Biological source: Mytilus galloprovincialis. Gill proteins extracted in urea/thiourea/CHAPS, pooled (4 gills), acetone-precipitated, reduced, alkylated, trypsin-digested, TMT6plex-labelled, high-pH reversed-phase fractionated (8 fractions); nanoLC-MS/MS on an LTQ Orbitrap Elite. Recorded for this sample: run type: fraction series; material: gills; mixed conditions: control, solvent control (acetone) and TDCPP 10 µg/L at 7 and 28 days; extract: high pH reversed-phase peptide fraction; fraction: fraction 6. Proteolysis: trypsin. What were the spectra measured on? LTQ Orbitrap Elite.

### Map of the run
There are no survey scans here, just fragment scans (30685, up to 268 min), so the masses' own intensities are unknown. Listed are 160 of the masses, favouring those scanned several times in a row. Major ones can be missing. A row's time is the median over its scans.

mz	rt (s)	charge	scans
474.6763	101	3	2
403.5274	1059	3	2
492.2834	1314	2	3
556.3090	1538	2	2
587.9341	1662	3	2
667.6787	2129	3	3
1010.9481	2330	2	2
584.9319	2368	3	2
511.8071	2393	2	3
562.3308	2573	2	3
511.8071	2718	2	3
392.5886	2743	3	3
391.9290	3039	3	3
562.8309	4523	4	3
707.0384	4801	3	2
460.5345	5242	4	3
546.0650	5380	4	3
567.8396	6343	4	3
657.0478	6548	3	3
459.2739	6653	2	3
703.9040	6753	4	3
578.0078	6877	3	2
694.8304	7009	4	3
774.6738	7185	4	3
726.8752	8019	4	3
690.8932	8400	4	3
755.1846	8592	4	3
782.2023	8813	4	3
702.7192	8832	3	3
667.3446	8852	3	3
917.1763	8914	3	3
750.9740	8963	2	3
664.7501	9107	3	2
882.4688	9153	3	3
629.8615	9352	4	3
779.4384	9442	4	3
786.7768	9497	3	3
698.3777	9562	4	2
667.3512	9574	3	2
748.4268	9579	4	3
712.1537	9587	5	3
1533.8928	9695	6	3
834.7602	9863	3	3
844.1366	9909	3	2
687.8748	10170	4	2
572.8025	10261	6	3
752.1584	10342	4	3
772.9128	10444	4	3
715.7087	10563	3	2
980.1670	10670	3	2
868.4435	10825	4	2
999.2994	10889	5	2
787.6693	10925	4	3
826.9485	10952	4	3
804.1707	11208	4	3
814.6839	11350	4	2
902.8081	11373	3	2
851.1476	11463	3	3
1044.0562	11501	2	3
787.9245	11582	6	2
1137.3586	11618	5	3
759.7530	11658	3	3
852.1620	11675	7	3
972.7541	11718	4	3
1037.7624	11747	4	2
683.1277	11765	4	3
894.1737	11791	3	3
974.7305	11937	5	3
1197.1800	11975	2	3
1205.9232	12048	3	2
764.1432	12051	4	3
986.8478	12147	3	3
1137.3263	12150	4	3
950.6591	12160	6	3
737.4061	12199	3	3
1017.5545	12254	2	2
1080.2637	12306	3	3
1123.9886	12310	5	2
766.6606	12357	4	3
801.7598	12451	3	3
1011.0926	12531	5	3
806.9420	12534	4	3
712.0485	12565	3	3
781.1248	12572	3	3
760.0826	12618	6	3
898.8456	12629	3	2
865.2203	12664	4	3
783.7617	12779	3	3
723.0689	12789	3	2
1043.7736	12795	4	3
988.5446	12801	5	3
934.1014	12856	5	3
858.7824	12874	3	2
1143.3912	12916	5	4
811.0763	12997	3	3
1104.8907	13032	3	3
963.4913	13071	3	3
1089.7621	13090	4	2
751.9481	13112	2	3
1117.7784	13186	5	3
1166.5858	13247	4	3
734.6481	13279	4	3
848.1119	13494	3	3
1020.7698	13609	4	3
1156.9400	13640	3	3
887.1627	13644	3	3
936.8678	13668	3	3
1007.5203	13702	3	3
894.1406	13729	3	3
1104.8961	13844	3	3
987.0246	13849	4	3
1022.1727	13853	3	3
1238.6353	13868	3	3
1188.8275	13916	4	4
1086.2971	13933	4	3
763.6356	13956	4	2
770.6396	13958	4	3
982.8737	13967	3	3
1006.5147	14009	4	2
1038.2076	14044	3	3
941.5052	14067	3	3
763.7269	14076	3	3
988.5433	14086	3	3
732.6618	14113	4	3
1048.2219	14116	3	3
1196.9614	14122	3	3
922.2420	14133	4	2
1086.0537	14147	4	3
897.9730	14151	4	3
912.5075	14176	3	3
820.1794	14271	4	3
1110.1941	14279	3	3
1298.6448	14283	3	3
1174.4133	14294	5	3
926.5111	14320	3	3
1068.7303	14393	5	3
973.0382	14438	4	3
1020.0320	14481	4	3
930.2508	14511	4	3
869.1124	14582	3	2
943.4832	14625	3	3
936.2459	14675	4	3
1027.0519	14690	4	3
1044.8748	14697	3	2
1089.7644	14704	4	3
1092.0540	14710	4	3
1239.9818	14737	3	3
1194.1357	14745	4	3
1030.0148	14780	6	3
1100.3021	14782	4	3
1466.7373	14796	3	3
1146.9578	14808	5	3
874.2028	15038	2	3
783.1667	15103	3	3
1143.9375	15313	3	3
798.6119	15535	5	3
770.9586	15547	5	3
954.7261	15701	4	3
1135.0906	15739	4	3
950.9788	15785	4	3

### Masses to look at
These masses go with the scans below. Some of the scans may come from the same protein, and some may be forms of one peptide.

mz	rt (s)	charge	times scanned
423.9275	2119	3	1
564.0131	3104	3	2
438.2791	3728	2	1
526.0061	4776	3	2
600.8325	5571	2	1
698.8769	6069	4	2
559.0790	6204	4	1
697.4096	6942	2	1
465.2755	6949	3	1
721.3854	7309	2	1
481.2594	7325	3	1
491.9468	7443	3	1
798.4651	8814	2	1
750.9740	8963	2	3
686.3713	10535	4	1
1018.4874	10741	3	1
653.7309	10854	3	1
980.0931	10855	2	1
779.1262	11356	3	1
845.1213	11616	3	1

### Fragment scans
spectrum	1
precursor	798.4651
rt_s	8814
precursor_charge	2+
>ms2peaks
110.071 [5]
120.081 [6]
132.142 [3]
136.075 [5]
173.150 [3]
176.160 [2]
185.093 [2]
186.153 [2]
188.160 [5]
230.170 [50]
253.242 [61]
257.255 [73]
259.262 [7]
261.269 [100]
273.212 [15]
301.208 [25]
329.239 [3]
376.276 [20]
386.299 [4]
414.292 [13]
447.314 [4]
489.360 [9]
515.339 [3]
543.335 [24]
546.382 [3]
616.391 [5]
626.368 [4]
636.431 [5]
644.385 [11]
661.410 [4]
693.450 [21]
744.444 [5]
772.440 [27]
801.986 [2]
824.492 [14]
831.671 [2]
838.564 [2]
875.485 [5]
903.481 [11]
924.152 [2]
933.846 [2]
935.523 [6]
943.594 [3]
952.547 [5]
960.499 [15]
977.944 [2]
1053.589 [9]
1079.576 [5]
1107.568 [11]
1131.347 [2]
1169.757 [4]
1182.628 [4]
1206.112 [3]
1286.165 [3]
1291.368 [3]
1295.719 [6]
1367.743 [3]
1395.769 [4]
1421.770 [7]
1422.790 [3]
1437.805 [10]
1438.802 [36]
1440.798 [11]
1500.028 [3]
Peak identities: {"y_1 +K[TMT6plex]": 376.276, "y_2 +L": 489.360, "y_3 +F": 636.431, "y_4 +G": 693.450, "y_5 +M": 824.492, "y_6 +Q": 952.547, "y_7 +T": 1053.589, "y_8 +E": 1182.628, "y_9 +L": 1295.719, "b_1 +[TMT6plex]-A": 301.208, "b_2 +L": 414.292, "b_3 +E": 543.335, "b_4 +T": 644.385, "b_5 +Q": 772.440, "b_6 +M": 903.481, "b_7 +G": 960.499, "b_8 +F": 1107.568, "y_6-NH3": 935.523, "b_4-H2O": 626.368, "a_1": 273.212, "a_2": 386.299, "a_3": 515.339, "a_4": 616.391, "a_5": 744.444, "a_6": 875.485, "a_8": 1079.576, "immonium F": 120.081, "tag ion": 230.170}
Possible identities:
1. [TMT6plex]-ALETQMGFLK[TMT6plex] [99%]

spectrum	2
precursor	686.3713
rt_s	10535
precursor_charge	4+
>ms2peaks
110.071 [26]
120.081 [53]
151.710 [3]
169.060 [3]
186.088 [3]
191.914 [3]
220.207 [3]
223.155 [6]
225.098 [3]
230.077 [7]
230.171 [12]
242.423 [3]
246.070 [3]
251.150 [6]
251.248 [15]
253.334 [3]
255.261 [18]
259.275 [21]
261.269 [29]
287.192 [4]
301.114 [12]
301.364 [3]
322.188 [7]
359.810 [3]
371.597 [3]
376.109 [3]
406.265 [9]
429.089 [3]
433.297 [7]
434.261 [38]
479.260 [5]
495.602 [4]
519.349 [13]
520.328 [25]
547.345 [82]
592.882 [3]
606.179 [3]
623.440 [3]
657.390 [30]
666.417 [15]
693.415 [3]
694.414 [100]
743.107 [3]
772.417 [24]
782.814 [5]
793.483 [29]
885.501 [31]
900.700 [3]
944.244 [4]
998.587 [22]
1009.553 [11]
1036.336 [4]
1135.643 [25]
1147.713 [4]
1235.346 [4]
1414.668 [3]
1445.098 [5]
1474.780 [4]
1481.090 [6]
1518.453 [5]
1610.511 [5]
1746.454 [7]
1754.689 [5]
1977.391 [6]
Peak identities: {"y_2 +GK[TMT6plex]": 433.297, "y_3 +S": 520.328, "y_4 +H": 657.390, "y_5 +D": 772.417, "y_6 +L": 885.501, "y_7 +L": 998.587, "y_8 +H": 1135.643, "b_1 +[TMT6plex]-G": 287.192, "b_2 +F": 434.261, "b_3 +I": 547.345, "b_4 +F": 694.414, "b_5 +V": 793.483, "b_7 +TD": 1009.553, "a_2": 406.265, "a_3": 519.349, "a_4": 666.417, "int(NA)": 186.088, "int(IH-CO)": 223.155, "int(HS)": 225.098, "int(DN)": 230.077, "int(IH)": 251.150, "int(DNA)": 301.114, "int(AIH)": 322.188, "int(HLLD)": 479.260, "immonium H": 110.071, "immonium F": 120.081, "tag ion": 230.171}
Possible identities:
1. [TMT6plex]-GFIFVTDNANDAIHLLDHSGK[TMT6plex] [99%]

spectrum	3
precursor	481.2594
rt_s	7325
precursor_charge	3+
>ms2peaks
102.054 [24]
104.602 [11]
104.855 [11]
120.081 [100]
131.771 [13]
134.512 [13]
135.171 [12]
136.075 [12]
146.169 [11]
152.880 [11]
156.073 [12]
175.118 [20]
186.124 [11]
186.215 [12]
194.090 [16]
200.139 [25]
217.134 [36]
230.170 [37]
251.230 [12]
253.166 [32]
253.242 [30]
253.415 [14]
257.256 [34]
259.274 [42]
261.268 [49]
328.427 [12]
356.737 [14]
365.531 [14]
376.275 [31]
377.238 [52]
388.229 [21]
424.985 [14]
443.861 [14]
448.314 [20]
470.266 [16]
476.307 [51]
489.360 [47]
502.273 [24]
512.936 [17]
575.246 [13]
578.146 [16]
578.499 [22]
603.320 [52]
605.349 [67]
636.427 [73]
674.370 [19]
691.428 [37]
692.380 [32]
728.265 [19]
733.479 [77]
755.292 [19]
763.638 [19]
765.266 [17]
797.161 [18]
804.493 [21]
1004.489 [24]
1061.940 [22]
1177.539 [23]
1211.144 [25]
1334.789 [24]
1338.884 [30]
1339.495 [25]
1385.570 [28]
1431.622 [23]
Peak identities: {"y_1 +R": 175.118, "y_3 +VN": 388.229, "y_4 +N": 502.273, "y_5 +T": 603.320, "b_1 +[TMT6plex]-F": 377.238, "b_2 +V": 476.307, "b_3 +E": 605.349, "b_4 +S": 692.380, "b_4-H2O": 674.370, "a_2": 448.314, "immonium E": 102.054, "immonium F": 120.081, "tag ion": 230.170}
Possible identities:
1. [TMT6plex]-FVESFTNVNR [99%]

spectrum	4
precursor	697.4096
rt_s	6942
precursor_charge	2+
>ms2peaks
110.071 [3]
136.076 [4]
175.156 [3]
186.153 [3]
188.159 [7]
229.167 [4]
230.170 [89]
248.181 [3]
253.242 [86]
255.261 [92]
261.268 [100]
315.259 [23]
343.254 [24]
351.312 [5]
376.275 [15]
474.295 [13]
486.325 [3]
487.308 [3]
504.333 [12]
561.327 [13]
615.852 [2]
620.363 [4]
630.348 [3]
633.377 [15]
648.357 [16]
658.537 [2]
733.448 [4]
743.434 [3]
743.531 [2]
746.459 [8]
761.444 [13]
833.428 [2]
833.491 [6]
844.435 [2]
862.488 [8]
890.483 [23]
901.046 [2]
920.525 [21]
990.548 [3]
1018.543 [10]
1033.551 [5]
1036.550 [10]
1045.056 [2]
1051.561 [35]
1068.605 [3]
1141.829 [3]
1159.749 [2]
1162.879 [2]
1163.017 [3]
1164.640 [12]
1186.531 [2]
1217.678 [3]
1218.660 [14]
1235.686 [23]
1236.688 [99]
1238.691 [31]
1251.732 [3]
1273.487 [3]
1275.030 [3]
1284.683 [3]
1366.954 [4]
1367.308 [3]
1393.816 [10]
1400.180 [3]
Peak identities: {"y_1 +K[TMT6plex]": 376.275, "y_2 +Q": 504.333, "y_3 +E": 633.377, "y_4 +L": 746.459, "y_5 +S": 833.491, "y_6 +S": 920.525, "y_7 +M": 1051.561, "b_1 +[TMT6plex]-I": 343.254, "b_2 +M": 474.295, "b_3 +S": 561.327, "b_4 +S": 648.357, "b_5 +L": 761.444, "b_6 +E": 890.483, "b_7 +Q": 1018.543, "y_2-H2O": 486.325, "y_2-NH3": 487.308, "y_7-H2O": 1033.551, "b_4-H2O": 630.348, "b_5-H2O": 743.434, "a_1": 315.259, "a_4": 620.363, "a_5": 733.448, "a_6": 862.488, "a_7": 990.548, "prec": 1393.816, "tag ion": 230.170}
Possible identities:
1. [TMT6plex]-IMSSLEQK[TMT6plex] [99%]

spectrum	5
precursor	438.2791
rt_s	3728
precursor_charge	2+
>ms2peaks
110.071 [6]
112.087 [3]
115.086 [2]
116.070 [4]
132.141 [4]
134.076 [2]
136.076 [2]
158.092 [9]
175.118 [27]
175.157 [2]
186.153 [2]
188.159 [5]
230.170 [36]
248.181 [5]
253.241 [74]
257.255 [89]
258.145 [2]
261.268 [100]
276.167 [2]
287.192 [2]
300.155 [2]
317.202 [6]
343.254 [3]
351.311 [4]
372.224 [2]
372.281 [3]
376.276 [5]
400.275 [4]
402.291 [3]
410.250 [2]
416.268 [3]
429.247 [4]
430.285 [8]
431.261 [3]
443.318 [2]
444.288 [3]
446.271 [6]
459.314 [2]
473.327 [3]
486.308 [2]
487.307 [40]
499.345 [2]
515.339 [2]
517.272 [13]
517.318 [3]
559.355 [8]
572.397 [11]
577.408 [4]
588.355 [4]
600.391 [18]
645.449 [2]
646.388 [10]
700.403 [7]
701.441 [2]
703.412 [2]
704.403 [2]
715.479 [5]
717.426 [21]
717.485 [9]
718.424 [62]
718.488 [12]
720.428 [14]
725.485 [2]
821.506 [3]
Peak identities: nothing assigned
Possible identities: not identified

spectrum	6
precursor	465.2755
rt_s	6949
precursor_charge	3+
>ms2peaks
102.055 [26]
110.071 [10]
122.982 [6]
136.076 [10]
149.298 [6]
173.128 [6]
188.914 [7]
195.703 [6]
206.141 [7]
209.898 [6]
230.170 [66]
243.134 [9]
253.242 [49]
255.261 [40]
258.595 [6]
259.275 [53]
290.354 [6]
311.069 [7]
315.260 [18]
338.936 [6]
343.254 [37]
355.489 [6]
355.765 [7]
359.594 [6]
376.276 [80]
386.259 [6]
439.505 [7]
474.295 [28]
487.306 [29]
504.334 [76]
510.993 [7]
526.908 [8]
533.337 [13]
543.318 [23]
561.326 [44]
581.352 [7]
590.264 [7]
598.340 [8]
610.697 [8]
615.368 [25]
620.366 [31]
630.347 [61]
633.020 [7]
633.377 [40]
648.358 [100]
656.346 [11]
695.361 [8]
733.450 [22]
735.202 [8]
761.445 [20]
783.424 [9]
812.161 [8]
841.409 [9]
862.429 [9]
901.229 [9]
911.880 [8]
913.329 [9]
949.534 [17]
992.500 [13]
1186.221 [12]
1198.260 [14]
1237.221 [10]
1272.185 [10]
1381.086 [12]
The same neutral mass as scan 4, at another charge and at about the same time. Shared peaks include scan 4's b_1, b_2, b_3, b_4, b_5, y_1, y_2 and y_3.
Peak identities: {"y_1 +K[TMT6plex]": 376.276, "y_2 +Q": 504.334, "y_3 +E": 633.377, "b_1 +[TMT6plex]-I": 343.254, "b_2 +M": 474.295, "b_3 +S": 561.326, "b_4 +S": 648.358, "b_5 +L": 761.445, "y_2-NH3": 487.306, "y_3-H2O": 615.368, "b_3-H2O": 543.318, "b_4-H2O": 630.347, "a_1": 315.260, "a_4": 620.366, "a_5": 733.450, "int(LE)": 243.134, "immonium E": 102.055, "tag ion": 230.170}
Possible identities:
1. [TMT6plex]-IMSSLEQK[TMT6plex] [99%]

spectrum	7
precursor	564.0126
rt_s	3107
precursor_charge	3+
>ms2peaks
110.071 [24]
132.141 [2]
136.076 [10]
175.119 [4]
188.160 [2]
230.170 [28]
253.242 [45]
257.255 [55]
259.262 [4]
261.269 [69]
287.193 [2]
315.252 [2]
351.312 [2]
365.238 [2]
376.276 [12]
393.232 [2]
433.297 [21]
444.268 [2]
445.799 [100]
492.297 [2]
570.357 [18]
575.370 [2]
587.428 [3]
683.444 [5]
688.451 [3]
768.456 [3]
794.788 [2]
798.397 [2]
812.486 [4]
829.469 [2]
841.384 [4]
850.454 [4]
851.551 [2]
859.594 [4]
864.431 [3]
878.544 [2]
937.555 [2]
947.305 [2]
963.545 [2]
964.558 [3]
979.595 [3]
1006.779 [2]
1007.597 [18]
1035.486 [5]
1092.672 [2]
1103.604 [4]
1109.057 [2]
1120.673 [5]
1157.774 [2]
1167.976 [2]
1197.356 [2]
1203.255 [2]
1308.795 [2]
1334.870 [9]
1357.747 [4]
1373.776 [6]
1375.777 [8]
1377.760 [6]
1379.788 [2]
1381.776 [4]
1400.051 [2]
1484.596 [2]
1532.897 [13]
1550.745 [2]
Peak identities: {"y_1 +K[TMT6plex]": 376.276, "y_2 +G": 433.297, "y_3 +H": 570.357, "y_4 +L": 683.444, "y_5 +E": 812.486, "y_7 +YQ": 1103.604, "b_1 +[TMT6plex]-K[TMT6plex]": 587.428, "b_3 +YQ": 878.544, "b_4 +E": 1007.597, "b_5 +L": 1120.673, "a_4": 979.595, "immonium H": 110.071, "immonium Y": 136.076, "tag ion": 230.170}
Possible identities:
1. [TMT6plex]-K[TMT6plex]YQELHGK[TMT6plex] [99%]

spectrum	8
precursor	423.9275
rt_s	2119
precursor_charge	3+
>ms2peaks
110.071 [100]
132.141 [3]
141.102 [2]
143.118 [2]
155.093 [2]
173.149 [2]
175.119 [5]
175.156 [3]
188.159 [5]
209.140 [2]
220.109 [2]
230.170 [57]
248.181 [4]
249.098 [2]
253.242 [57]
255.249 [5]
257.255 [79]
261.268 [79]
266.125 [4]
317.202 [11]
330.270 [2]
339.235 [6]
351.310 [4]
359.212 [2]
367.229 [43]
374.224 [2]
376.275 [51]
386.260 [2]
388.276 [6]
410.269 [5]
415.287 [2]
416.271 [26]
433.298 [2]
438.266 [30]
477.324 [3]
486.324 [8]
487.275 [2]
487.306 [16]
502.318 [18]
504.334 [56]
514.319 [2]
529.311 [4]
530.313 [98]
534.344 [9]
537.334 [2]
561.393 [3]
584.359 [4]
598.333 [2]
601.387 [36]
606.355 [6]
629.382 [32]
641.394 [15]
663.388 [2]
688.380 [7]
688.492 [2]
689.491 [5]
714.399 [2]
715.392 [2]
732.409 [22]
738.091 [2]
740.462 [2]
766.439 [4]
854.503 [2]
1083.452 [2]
Peak identities: {"y_1 +K[TMT6plex]": 376.275, "y_2 +Q": 504.334, "y_3 +H": 641.394, "y_4 +V": 740.462, "y_5 +N": 854.503, "b_1 +[TMT6plex]-S": 317.202, "b_2 +V": 416.271, "b_3 +N": 530.313, "b_4 +V": 629.382, "b_5 +H": 766.439, "y_2-H2O": 486.324, "y_2-NH3": 487.306, "a_2": 388.276, "a_3": 502.318, "a_4": 601.387, "int(HQ)": 266.125, "immonium H": 110.071, "tag ion": 230.170}
Possible identities:
1. [TMT6plex]-SVNVHQK[TMT6plex] [99%]

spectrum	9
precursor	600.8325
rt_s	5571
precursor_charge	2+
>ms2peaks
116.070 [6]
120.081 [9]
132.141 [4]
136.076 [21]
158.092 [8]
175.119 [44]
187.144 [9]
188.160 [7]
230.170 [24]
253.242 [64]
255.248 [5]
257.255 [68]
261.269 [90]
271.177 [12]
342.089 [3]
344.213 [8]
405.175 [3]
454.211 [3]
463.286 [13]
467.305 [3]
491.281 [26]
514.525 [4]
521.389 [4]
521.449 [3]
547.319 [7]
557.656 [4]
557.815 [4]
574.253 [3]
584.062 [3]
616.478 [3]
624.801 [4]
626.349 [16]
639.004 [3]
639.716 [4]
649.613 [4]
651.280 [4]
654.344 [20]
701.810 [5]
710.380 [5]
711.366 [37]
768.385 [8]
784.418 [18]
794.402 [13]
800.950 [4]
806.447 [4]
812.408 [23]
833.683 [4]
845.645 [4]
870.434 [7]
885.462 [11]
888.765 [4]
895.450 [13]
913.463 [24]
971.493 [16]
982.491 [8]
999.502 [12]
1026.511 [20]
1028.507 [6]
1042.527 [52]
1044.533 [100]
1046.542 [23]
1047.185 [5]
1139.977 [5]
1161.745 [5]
Peak identities: {"y_1 +R": 175.119, "y_5": 547.319, "y_6 +Y": 710.380, "b_2 +[TMT6plex]-GG": 344.213, "b_3 +F": 491.281, "b_4 +Y": 654.344, "b_5 +G": 711.366, "b_6 +T": 812.408, "b_7 +T": 913.463, "y_1-NH3": 158.092, "y_2-NH3": 271.177, "b_6-H2O": 794.402, "b_7-H2O": 895.450, "a_3": 463.286, "a_4": 626.349, "a_6": 784.418, "a_7": 885.462, "immonium F": 120.081, "immonium Y": 136.076, "tag ion": 230.170}
Possible identities:
1. [TMT6plex]-GGFYGTTLR [99%]

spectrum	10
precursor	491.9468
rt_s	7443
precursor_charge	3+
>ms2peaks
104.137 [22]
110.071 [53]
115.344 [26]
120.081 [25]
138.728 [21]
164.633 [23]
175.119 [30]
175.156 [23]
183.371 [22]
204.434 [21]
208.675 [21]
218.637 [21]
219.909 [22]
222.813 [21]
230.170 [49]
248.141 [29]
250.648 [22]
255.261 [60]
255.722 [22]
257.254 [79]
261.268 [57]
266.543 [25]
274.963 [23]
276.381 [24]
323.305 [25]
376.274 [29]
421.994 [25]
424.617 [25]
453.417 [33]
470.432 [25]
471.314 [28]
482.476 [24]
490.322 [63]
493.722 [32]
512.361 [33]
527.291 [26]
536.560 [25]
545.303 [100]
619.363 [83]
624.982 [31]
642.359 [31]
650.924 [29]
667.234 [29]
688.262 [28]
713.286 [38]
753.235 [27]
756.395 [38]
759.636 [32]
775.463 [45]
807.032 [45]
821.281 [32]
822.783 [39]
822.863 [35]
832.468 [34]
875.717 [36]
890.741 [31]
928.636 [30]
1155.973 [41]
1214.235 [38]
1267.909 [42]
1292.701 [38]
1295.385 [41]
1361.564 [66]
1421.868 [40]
Peak identities: {"y_1 +R": 175.119, "y_5": 545.303, "y_6 +P": 642.359, "y_8 +GG": 756.395, "b_2 +[TMT6plex]-LF": 490.322, "b_3 +E": 619.363, "b_5 +VG": 775.463, "b_6 +G": 832.468, "y_5-H2O": 527.291, "immonium F": 120.081, "tag ion": 230.170}
Possible identities:
1. [TMT6plex]-LFEVGGPPATTR [99%]

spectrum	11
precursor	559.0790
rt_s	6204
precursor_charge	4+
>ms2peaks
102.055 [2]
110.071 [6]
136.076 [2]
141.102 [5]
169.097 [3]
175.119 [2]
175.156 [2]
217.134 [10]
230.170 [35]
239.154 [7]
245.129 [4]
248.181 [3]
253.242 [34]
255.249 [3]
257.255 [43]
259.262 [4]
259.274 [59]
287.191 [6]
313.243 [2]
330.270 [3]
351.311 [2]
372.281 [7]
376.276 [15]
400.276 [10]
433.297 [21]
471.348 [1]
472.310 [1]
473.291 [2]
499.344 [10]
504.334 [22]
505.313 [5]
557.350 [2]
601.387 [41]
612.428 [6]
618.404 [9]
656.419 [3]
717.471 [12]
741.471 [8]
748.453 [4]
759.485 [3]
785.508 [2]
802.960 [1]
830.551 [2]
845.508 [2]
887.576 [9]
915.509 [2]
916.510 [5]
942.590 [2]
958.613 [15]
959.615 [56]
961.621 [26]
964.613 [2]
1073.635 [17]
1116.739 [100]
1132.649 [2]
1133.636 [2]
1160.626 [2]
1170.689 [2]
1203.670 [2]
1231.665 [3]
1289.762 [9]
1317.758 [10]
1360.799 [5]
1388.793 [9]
Peak identities: {"y_1 +K[TMT6plex]": 376.276, "y_2 +G": 433.297, "y_3 +A": 504.334, "y_4 +P": 601.387, "y_5 +F": 748.453, "y_6 +P": 845.508, "b_2 +K[TMT6plex]N": 472.310, "b_4 +EK[TMT6plex]": 958.613, "b_5 +D": 1073.635, "b_6 +P": 1170.689, "b_7 +F": 1317.758, "b_8 +A": 1388.793, "a_1": 330.270, "a_7": 1289.762, "a_8": 1360.799, "immonium E": 102.055, "tag ion": 230.170}
Possible identities:
1. K[TMT6plex]NEK[TMT6plex]DPFAPFPAGK[TMT6plex] [85%]
2. [TMT6plex]-KNEK[TMT6plex]DPFAPFPAGK[TMT6plex] [10%]
The peaks do not settle the modification site.

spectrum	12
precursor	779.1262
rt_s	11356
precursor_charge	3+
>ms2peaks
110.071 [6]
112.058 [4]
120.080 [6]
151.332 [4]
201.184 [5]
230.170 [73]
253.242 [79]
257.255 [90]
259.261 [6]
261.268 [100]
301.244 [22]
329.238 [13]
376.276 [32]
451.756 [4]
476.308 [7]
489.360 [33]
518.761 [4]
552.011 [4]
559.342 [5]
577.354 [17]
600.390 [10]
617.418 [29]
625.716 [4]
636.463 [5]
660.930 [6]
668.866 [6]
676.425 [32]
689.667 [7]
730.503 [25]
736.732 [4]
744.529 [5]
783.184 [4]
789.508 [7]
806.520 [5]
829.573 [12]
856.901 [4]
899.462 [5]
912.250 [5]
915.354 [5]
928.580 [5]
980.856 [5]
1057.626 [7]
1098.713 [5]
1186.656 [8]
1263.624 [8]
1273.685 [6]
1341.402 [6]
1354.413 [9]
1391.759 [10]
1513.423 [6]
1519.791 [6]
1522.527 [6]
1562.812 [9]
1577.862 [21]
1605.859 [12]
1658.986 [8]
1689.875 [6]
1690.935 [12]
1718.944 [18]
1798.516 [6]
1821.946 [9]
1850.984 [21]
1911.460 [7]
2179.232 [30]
Peak identities: {"y_1 +K[TMT6plex]": 376.276, "y_2 +L": 489.360, "y_3 +Q": 617.418, "y_4 +L": 730.503, "y_5 +V": 829.573, "b_1 +[TMT6plex]-V": 329.238, "b_2 +F": 476.308, "b_3 +T": 577.354, "b_4 +V": 676.425, "b_5 +L": 789.508, "b_12": 1605.859, "b_13 +L": 1718.944, "y_3-NH3": 600.390, "b_3-H2O": 559.342, "b_6-NH3": 928.580, "b_7-NH3": 1057.626, "b_8-NH3": 1186.656, "a_1": 301.244, "immonium F": 120.080, "tag ion": 230.170}
Possible identities:
1. [TMT6plex]-VFTVLREESESVLQLK[TMT6plex] [99%]

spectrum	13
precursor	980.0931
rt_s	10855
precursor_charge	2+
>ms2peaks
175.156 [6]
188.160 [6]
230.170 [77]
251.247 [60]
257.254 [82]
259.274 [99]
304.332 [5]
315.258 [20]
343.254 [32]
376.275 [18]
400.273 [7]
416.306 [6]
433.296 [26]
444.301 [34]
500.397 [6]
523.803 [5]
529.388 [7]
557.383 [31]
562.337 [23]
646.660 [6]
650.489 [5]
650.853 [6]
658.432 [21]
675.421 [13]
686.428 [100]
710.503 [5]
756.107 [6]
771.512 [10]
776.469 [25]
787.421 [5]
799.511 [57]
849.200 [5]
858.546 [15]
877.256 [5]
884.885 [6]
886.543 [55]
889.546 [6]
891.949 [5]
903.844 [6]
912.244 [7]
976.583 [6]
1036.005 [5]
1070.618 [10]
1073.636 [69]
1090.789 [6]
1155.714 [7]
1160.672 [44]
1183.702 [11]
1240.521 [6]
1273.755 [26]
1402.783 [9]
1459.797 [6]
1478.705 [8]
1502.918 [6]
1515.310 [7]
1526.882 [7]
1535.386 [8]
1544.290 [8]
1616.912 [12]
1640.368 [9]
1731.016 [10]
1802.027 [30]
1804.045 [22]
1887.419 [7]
Peak identities: {"y_1 +K[TMT6plex]": 376.275, "y_2 +G": 433.296, "y_3 +E": 562.337, "y_4 +L": 675.421, "y_5 +T": 776.469, "y_6 +I": 889.546, "y_7 +S": 976.583, "y_8 +P": 1073.636, "y_9 +S": 1160.672, "y_10 +L": 1273.755, "y_11 +E": 1402.783, "y_13 +TL": 1616.912, "b_1 +[TMT6plex]-L": 343.254, "b_2 +T": 444.301, "b_3 +L": 557.383, "b_4 +E": 686.428, "b_5 +L": 799.511, "b_6 +S": 886.543, "b_8 +PS": 1070.618, "b_9 +I": 1183.702, "b_12 +TLE": 1526.882, "a_1": 315.258, "a_2": 416.306, "a_3": 529.388, "a_4": 658.432, "a_5": 771.512, "a_6": 858.546, "a_9": 1155.714, "tag ion": 230.170}
Possible identities:
1. [TMT6plex]-LTLELSPSITLEGK[TMT6plex] [99%]

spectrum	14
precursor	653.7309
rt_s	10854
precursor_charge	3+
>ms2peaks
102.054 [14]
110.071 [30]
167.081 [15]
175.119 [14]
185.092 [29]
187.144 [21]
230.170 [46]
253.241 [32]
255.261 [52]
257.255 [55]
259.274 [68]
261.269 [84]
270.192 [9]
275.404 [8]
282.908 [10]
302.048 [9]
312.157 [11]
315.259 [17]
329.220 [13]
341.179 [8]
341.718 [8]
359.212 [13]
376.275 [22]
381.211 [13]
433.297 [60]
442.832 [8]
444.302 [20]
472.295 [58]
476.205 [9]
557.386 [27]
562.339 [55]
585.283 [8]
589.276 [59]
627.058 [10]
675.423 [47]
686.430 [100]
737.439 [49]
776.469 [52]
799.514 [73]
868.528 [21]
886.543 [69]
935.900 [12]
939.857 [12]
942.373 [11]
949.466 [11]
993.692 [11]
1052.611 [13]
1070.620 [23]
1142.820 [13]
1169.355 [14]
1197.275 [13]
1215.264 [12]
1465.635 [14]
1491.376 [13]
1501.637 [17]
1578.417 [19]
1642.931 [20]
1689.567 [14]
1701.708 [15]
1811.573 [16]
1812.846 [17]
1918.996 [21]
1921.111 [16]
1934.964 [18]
Same neutral mass as scan 13, in a different charge state and at about the same time. The peaks in common include scan 13's b_5, b_6, b_8, y_1, y_2, y_3, y_4 and y_5.
Peak identities: {"y_1 +K[TMT6plex]": 376.275, "y_2 +G": 433.297, "y_3 +E": 562.339, "y_4 +L": 675.423, "y_5 +T": 776.469, "b_2 +[TMT6plex]-LT": 444.302, "b_3 +L": 557.386, "b_4 +E": 686.430, "b_5 +L": 799.514, "b_6 +S": 886.543, "b_8 +PS": 1070.620, "b_6-H2O": 868.528, "b_8-H2O": 1052.611, "a_1": 315.259, "immonium E": 102.054, "tag ion": 230.170}
Possible identities:
1. [TMT6plex]-LTLELSPSITLEGK[TMT6plex] [99%]

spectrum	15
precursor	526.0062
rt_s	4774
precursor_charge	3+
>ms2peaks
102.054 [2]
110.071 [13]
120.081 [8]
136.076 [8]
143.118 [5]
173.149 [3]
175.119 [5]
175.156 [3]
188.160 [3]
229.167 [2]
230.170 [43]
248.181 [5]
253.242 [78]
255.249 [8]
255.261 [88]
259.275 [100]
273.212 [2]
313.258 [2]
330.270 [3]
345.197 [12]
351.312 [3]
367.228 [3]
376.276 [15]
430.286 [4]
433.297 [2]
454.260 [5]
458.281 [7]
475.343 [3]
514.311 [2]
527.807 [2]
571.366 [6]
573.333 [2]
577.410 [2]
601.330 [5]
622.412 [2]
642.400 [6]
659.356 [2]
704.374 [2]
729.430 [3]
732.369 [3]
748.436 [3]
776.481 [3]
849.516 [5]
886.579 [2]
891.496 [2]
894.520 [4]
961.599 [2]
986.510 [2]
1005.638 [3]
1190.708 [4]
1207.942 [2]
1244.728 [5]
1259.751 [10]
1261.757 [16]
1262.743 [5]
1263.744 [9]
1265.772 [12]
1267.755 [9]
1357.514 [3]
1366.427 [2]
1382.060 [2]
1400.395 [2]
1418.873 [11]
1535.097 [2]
Peak identities: {"y_1 +K[TMT6plex]": 376.276, "y_5": 1005.638, "b_1 +[TMT6plex]-D": 345.197, "b_2 +I": 458.281, "b_3 +L": 571.366, "b_4 +A": 642.400, "b_5 +S": 729.430, "a_2": 430.286, "tag ion": 230.170}
Possible identities:
1. [TMT6plex]-DILASNK[TMT6plex]K[TMT6plex] [90%]

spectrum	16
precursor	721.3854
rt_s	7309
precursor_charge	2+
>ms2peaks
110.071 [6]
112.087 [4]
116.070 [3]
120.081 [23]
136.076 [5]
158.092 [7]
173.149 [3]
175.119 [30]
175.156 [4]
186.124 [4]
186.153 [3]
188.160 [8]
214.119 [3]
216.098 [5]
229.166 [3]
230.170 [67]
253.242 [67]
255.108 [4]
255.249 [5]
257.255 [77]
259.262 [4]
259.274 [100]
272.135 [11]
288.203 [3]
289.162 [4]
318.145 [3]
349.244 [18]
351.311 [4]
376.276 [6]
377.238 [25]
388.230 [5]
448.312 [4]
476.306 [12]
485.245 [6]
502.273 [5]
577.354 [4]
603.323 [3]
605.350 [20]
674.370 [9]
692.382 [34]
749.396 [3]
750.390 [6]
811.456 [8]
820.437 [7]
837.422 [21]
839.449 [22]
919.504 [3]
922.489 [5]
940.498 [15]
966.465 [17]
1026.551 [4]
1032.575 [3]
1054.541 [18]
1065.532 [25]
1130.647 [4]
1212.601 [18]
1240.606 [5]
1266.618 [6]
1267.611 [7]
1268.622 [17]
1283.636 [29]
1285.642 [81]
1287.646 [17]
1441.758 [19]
Same neutral mass as scan 3, at another charge and at about the same time. Shared peaks include scan 3's b_1, b_2, b_3, b_4, y_1, y_3, y_4 and y_5.
Peak identities: {"y_1 +R": 175.119, "y_2 +N": 289.162, "y_3 +V": 388.230, "y_4 +N": 502.273, "y_5 +T": 603.323, "y_6 +F": 750.390, "y_7 +S": 837.422, "y_8 +E": 966.465, "y_9 +V": 1065.532, "b_1 +[TMT6plex]-F": 377.238, "b_2 +V": 476.306, "b_3 +E": 605.350, "b_4 +S": 692.382, "b_5 +F": 839.449, "b_6 +T": 940.498, "b_7 +N": 1054.541, "y_1-NH3": 158.092, "y_2-NH3": 272.135, "y_4-NH3": 485.245, "b_4-H2O": 674.370, "b_6-H2O": 922.489, "a_1": 349.244, "a_2": 448.312, "a_3": 577.354, "a_5": 811.456, "a_7": 1026.551, "prec": 1441.758, "immonium R-NH3": 112.087, "immonium F": 120.081, "tag ion": 230.170}
Possible identities:
1. [TMT6plex]-FVESFTNVNR [99%]

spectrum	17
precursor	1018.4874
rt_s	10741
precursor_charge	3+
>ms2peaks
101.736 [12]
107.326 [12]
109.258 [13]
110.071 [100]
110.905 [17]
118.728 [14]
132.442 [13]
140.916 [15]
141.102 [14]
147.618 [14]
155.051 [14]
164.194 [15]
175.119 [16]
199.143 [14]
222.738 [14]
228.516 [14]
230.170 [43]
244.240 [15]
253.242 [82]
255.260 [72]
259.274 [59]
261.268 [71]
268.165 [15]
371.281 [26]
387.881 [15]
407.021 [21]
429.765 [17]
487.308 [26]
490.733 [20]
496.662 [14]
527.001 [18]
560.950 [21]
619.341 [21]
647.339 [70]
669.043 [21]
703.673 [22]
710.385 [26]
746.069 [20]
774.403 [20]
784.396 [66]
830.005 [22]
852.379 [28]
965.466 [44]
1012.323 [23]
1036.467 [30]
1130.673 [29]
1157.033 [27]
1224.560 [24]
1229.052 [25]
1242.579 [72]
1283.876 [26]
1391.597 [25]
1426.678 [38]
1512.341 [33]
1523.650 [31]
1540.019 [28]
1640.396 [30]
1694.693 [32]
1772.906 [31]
Peak identities: {"y_1 +R": 175.119, "y_7": 852.379, "y_8 +L": 965.466, "y_10 +NY": 1242.579, "b_3 +[TMT6plex]-GLS": 487.308, "b_4 +C[Carbamidomethyl]": 647.339, "b_5 +H": 784.396, "y_10-H2O": 1224.560, "a_4": 619.341, "immonium H": 110.071, "tag ion": 230.170}
Possible identities:
1. [TMT6plex]-GLSC[Carbamidomethyl]HLTQNEEEALNYLFEGETNR [90%]

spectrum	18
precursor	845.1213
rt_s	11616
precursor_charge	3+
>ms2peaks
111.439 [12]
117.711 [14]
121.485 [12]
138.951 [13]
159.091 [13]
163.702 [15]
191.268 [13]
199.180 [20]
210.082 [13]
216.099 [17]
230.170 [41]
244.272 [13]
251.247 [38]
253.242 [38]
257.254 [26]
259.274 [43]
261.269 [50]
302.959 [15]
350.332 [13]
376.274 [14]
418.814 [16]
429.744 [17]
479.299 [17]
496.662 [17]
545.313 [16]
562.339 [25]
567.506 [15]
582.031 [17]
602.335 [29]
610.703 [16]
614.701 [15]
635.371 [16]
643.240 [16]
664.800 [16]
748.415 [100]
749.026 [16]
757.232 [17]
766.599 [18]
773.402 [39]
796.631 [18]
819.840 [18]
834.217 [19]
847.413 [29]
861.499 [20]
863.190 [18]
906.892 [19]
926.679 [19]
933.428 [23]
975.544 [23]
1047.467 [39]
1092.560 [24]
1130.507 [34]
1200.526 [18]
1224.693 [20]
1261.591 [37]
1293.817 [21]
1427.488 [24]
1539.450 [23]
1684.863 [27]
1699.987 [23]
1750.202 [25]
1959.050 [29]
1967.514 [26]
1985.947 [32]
Peak identities: {"y_1 +K[TMT6plex]": 376.274, "y_3 +GE": 562.339, "y_4 +W": 748.415, "y_5 +I": 861.499, "y_6 +N": 975.544, "b_3 +[TMT6plex]-DSI": 545.313, "b_4 +G": 602.335, "b_6 +GN": 773.402, "b_7 +C[Carbamidomethyl]": 933.428, "b_8 +N": 1047.467, "b_10 +TL": 1261.591, "b_9-H2O": 1130.507, "immonium W": 159.091, "tag ion": 230.170}
Possible identities:
1. [TMT6plex]-DSIGGNC[Carbamidomethyl]NTLLIANIWGEK[TMT6plex] [99%]

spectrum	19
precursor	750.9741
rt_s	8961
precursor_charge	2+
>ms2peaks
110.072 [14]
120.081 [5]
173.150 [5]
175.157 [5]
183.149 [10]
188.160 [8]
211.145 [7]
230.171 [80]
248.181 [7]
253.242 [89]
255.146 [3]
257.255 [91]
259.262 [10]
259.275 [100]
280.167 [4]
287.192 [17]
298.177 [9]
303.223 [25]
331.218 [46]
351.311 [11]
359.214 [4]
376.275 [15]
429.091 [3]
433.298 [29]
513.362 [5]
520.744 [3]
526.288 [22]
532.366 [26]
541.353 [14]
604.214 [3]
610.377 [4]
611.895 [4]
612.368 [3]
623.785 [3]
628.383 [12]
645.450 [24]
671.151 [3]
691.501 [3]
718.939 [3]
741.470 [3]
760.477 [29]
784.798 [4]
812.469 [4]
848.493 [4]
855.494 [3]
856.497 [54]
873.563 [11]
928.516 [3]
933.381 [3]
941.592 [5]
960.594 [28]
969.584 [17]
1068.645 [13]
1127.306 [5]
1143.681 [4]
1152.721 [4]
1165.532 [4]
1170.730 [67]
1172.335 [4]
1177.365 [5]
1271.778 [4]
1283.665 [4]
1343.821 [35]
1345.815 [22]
Peak identities: {"y_1 +K[TMT6plex]": 376.275, "y_2 +G": 433.298, "y_3 +V": 532.366, "y_4 +I": 645.450, "y_5 +D": 760.477, "y_6 +I": 873.563, "y_7 +S": 960.594, "y_9 +PL": 1170.730, "b_1 +[TMT6plex]-T": 331.218, "b_3 +PL": 541.353, "b_4 +S": 628.383, "b_5 +I": 741.470, "b_6 +D": 856.497, "b_7 +I": 969.584, "b_8 +V": 1068.645, "y_9-H2O": 1152.721, "b_4-H2O": 610.377, "a_1": 303.223, "a_3": 513.362, "a_7": 941.592, "int(PLS-H2O)": 280.167, "int(PLS)": 298.177, "int(PLSID)": 526.288, "tag ion": 230.171}
Possible identities:
1. [TMT6plex]-TPLSIDIVGK[TMT6plex] [99%]

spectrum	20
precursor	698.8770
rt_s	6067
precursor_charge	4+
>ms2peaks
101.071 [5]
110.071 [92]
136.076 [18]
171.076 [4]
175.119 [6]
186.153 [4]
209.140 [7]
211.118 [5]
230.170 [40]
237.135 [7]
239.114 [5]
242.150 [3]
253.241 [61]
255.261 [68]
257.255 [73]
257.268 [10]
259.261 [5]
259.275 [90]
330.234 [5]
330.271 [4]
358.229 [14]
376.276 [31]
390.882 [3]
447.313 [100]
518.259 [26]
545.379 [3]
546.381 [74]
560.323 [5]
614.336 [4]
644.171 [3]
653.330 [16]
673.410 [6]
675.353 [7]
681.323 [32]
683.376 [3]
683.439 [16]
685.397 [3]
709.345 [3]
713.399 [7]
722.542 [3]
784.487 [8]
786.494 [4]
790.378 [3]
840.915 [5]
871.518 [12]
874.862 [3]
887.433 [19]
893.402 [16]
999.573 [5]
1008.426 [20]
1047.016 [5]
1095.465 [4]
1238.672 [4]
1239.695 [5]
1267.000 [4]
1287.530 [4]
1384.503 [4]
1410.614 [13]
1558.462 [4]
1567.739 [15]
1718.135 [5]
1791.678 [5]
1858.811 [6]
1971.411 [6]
Peak identities: {"y_1 +K[TMT6plex]": 376.276, "y_2 +A": 447.313, "y_3 +V": 546.381, "y_4 +H": 683.439, "y_5 +T": 784.487, "y_6 +S": 871.518, "y_7 +Q": 999.573, "b_1 +[TMT6plex]-Q": 358.229, "b_2 +C[Carbamidomethyl]": 518.259, "b_3 +Y": 681.323, "b_5 +PD": 893.402, "b_6 +D": 1008.426, "b_7 +S": 1095.465, "b_9 +K[TMT6plex]D": 1567.739, "b_10++ +I": 840.915, "b_14-NH3++": 1047.016, "a_1": 330.234, "a_3": 653.330, "int(HV-CO)": 209.140, "int(TH-CO)": 211.118, "int(HV)": 237.135, "int(TH)": 239.114, "int(IQ)": 242.150, "int(DSK[TMT6plex])": 560.323, "int(SK[TMT6plex]DI)": 673.410, "int(DDSK[TMT6plex])": 675.353, "int(PDDSK[TMT6plex]D)": 887.433, "immonium Q": 101.071, "immonium H": 110.071, "immonium Y": 136.076, "tag ion": 230.170}
Possible identities:
1. [TMT6plex]-QC[Carbamidomethyl]YPDDSK[TMT6plex]DIIQSTHVAK[TMT6plex] [99%]

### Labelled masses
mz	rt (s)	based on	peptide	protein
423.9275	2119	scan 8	[TMT6plex]-SVNVHQK[TMT6plex]	Kinesin-like protein (A0A8B6EJE5)
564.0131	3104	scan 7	[TMT6plex]-K[TMT6plex]YQELHGK[TMT6plex]	Elongation factor 1-gamma (A0A8B6FH66)
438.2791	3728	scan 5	no label	-
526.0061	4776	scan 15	[TMT6plex]-DILASNK[TMT6plex]K[TMT6plex]	Kinesin-like protein (A0A8B6EJE5)
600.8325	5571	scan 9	[TMT6plex]-GGFYGTTLR	Alanine--glyoxylate aminotransferase 2, mitochondrial (A0A8B6E375)
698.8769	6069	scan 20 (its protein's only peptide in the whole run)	[TMT6plex]-QC[Carbamidomethyl]YPDDSK[TMT6plex]DIIQSTHVAK[TMT6plex]	Apple domain-containing protein (A0A8B6CCQ6) (rests on one peptide)
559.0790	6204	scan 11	K[TMT6plex]NEK[TMT6plex]DPFAPFPAGK[TMT6plex] (site uncertain)	Elongation factor 1-gamma (A0A8B6FH66)
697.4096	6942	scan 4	[TMT6plex]-IMSSLEQK[TMT6plex]	14-3-3 protein epsilon (A0A8B6GKK5)
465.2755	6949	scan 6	[TMT6plex]-IMSSLEQK[TMT6plex]	14-3-3 protein epsilon (A0A8B6GKK5)
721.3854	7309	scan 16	[TMT6plex]-FVESFTNVNR	Elongation factor 1-gamma (A0A8B6FH66)
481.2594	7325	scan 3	[TMT6plex]-FVESFTNVNR	Elongation factor 1-gamma (A0A8B6FH66)
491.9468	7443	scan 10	[TMT6plex]-LFEVGGPPATTR	Serine/threonine-protein phosphatase (A0A8B6EPD3)
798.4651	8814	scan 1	[TMT6plex]-ALETQMGFLK[TMT6plex]	Golgi integral membrane protein 4 (A0A8B6G398)
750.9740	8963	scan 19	[TMT6plex]-TPLSIDIVGK[TMT6plex]	Alanine--glyoxylate aminotransferase 2, mitochondrial (A0A8B6E375)
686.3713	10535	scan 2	[TMT6plex]-GFIFVTDNANDAIHLLDHSGK[TMT6plex]	Tripartite motif-containing protein 2/3 (A0A8B6EQ81)
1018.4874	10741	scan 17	[TMT6plex]-GLSC[Carbamidomethyl]HLTQNEEEALNYLFEGETNR	Kinesin-like protein (A0A8B6EJE5)
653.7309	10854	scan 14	[TMT6plex]-LTLELSPSITLEGK[TMT6plex]	Tripartite motif-containing protein 2/3 (A0A8B6EQ81)
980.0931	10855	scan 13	[TMT6plex]-LTLELSPSITLEGK[TMT6plex]	Tripartite motif-containing protein 2/3 (A0A8B6EQ81)
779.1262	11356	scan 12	[TMT6plex]-VFTVLREESESVLQLK[TMT6plex]	Serine/threonine-protein phosphatase (A0A8B6EPD3)
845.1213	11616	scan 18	[TMT6plex]-DSIGGNC[Carbamidomethyl]NTLLIANIWGEK[TMT6plex]	Kinesin-like protein (A0A8B6EJE5)

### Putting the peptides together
- Scans 2, 13 and 14: 2 peptides of Tripartite motif-containing protein 2/3 (MGAL_10B088142, A0A8B6EQ81). These scans cover residues 334-347 and 575-595 of its 638 residues.
- Scans 3, 7, 11 and 16: 3 peptides of Elongation factor 1-gamma (MGAL_10B038562, A0A8B6FH66). These scans cover residues 176-185, 216-223 and 261-274 of its 422 residues.
- Scans 8, 15, 17 and 18: 4 peptides of Kinesin-like protein (MGAL_10B032452, A0A8B6EJE5). These scans cover residues 50-56, 211-234, 335-353 and 635-642 of its 849 residues.
- Scans 9 and 19: 2 peptides of Alanine--glyoxylate aminotransferase 2, mitochondrial (MGAL_10B072863, A0A8B6E375). These scans cover residues 210-219 and 234-242 of its 270 residues.
- Scans 10 and 12: 2 peptides of Serine/threonine-protein phosphatase (MGAL_10B038442, A0A8B6EPD3). These scans cover residues 98-109 and 422-437 of its 500 residues.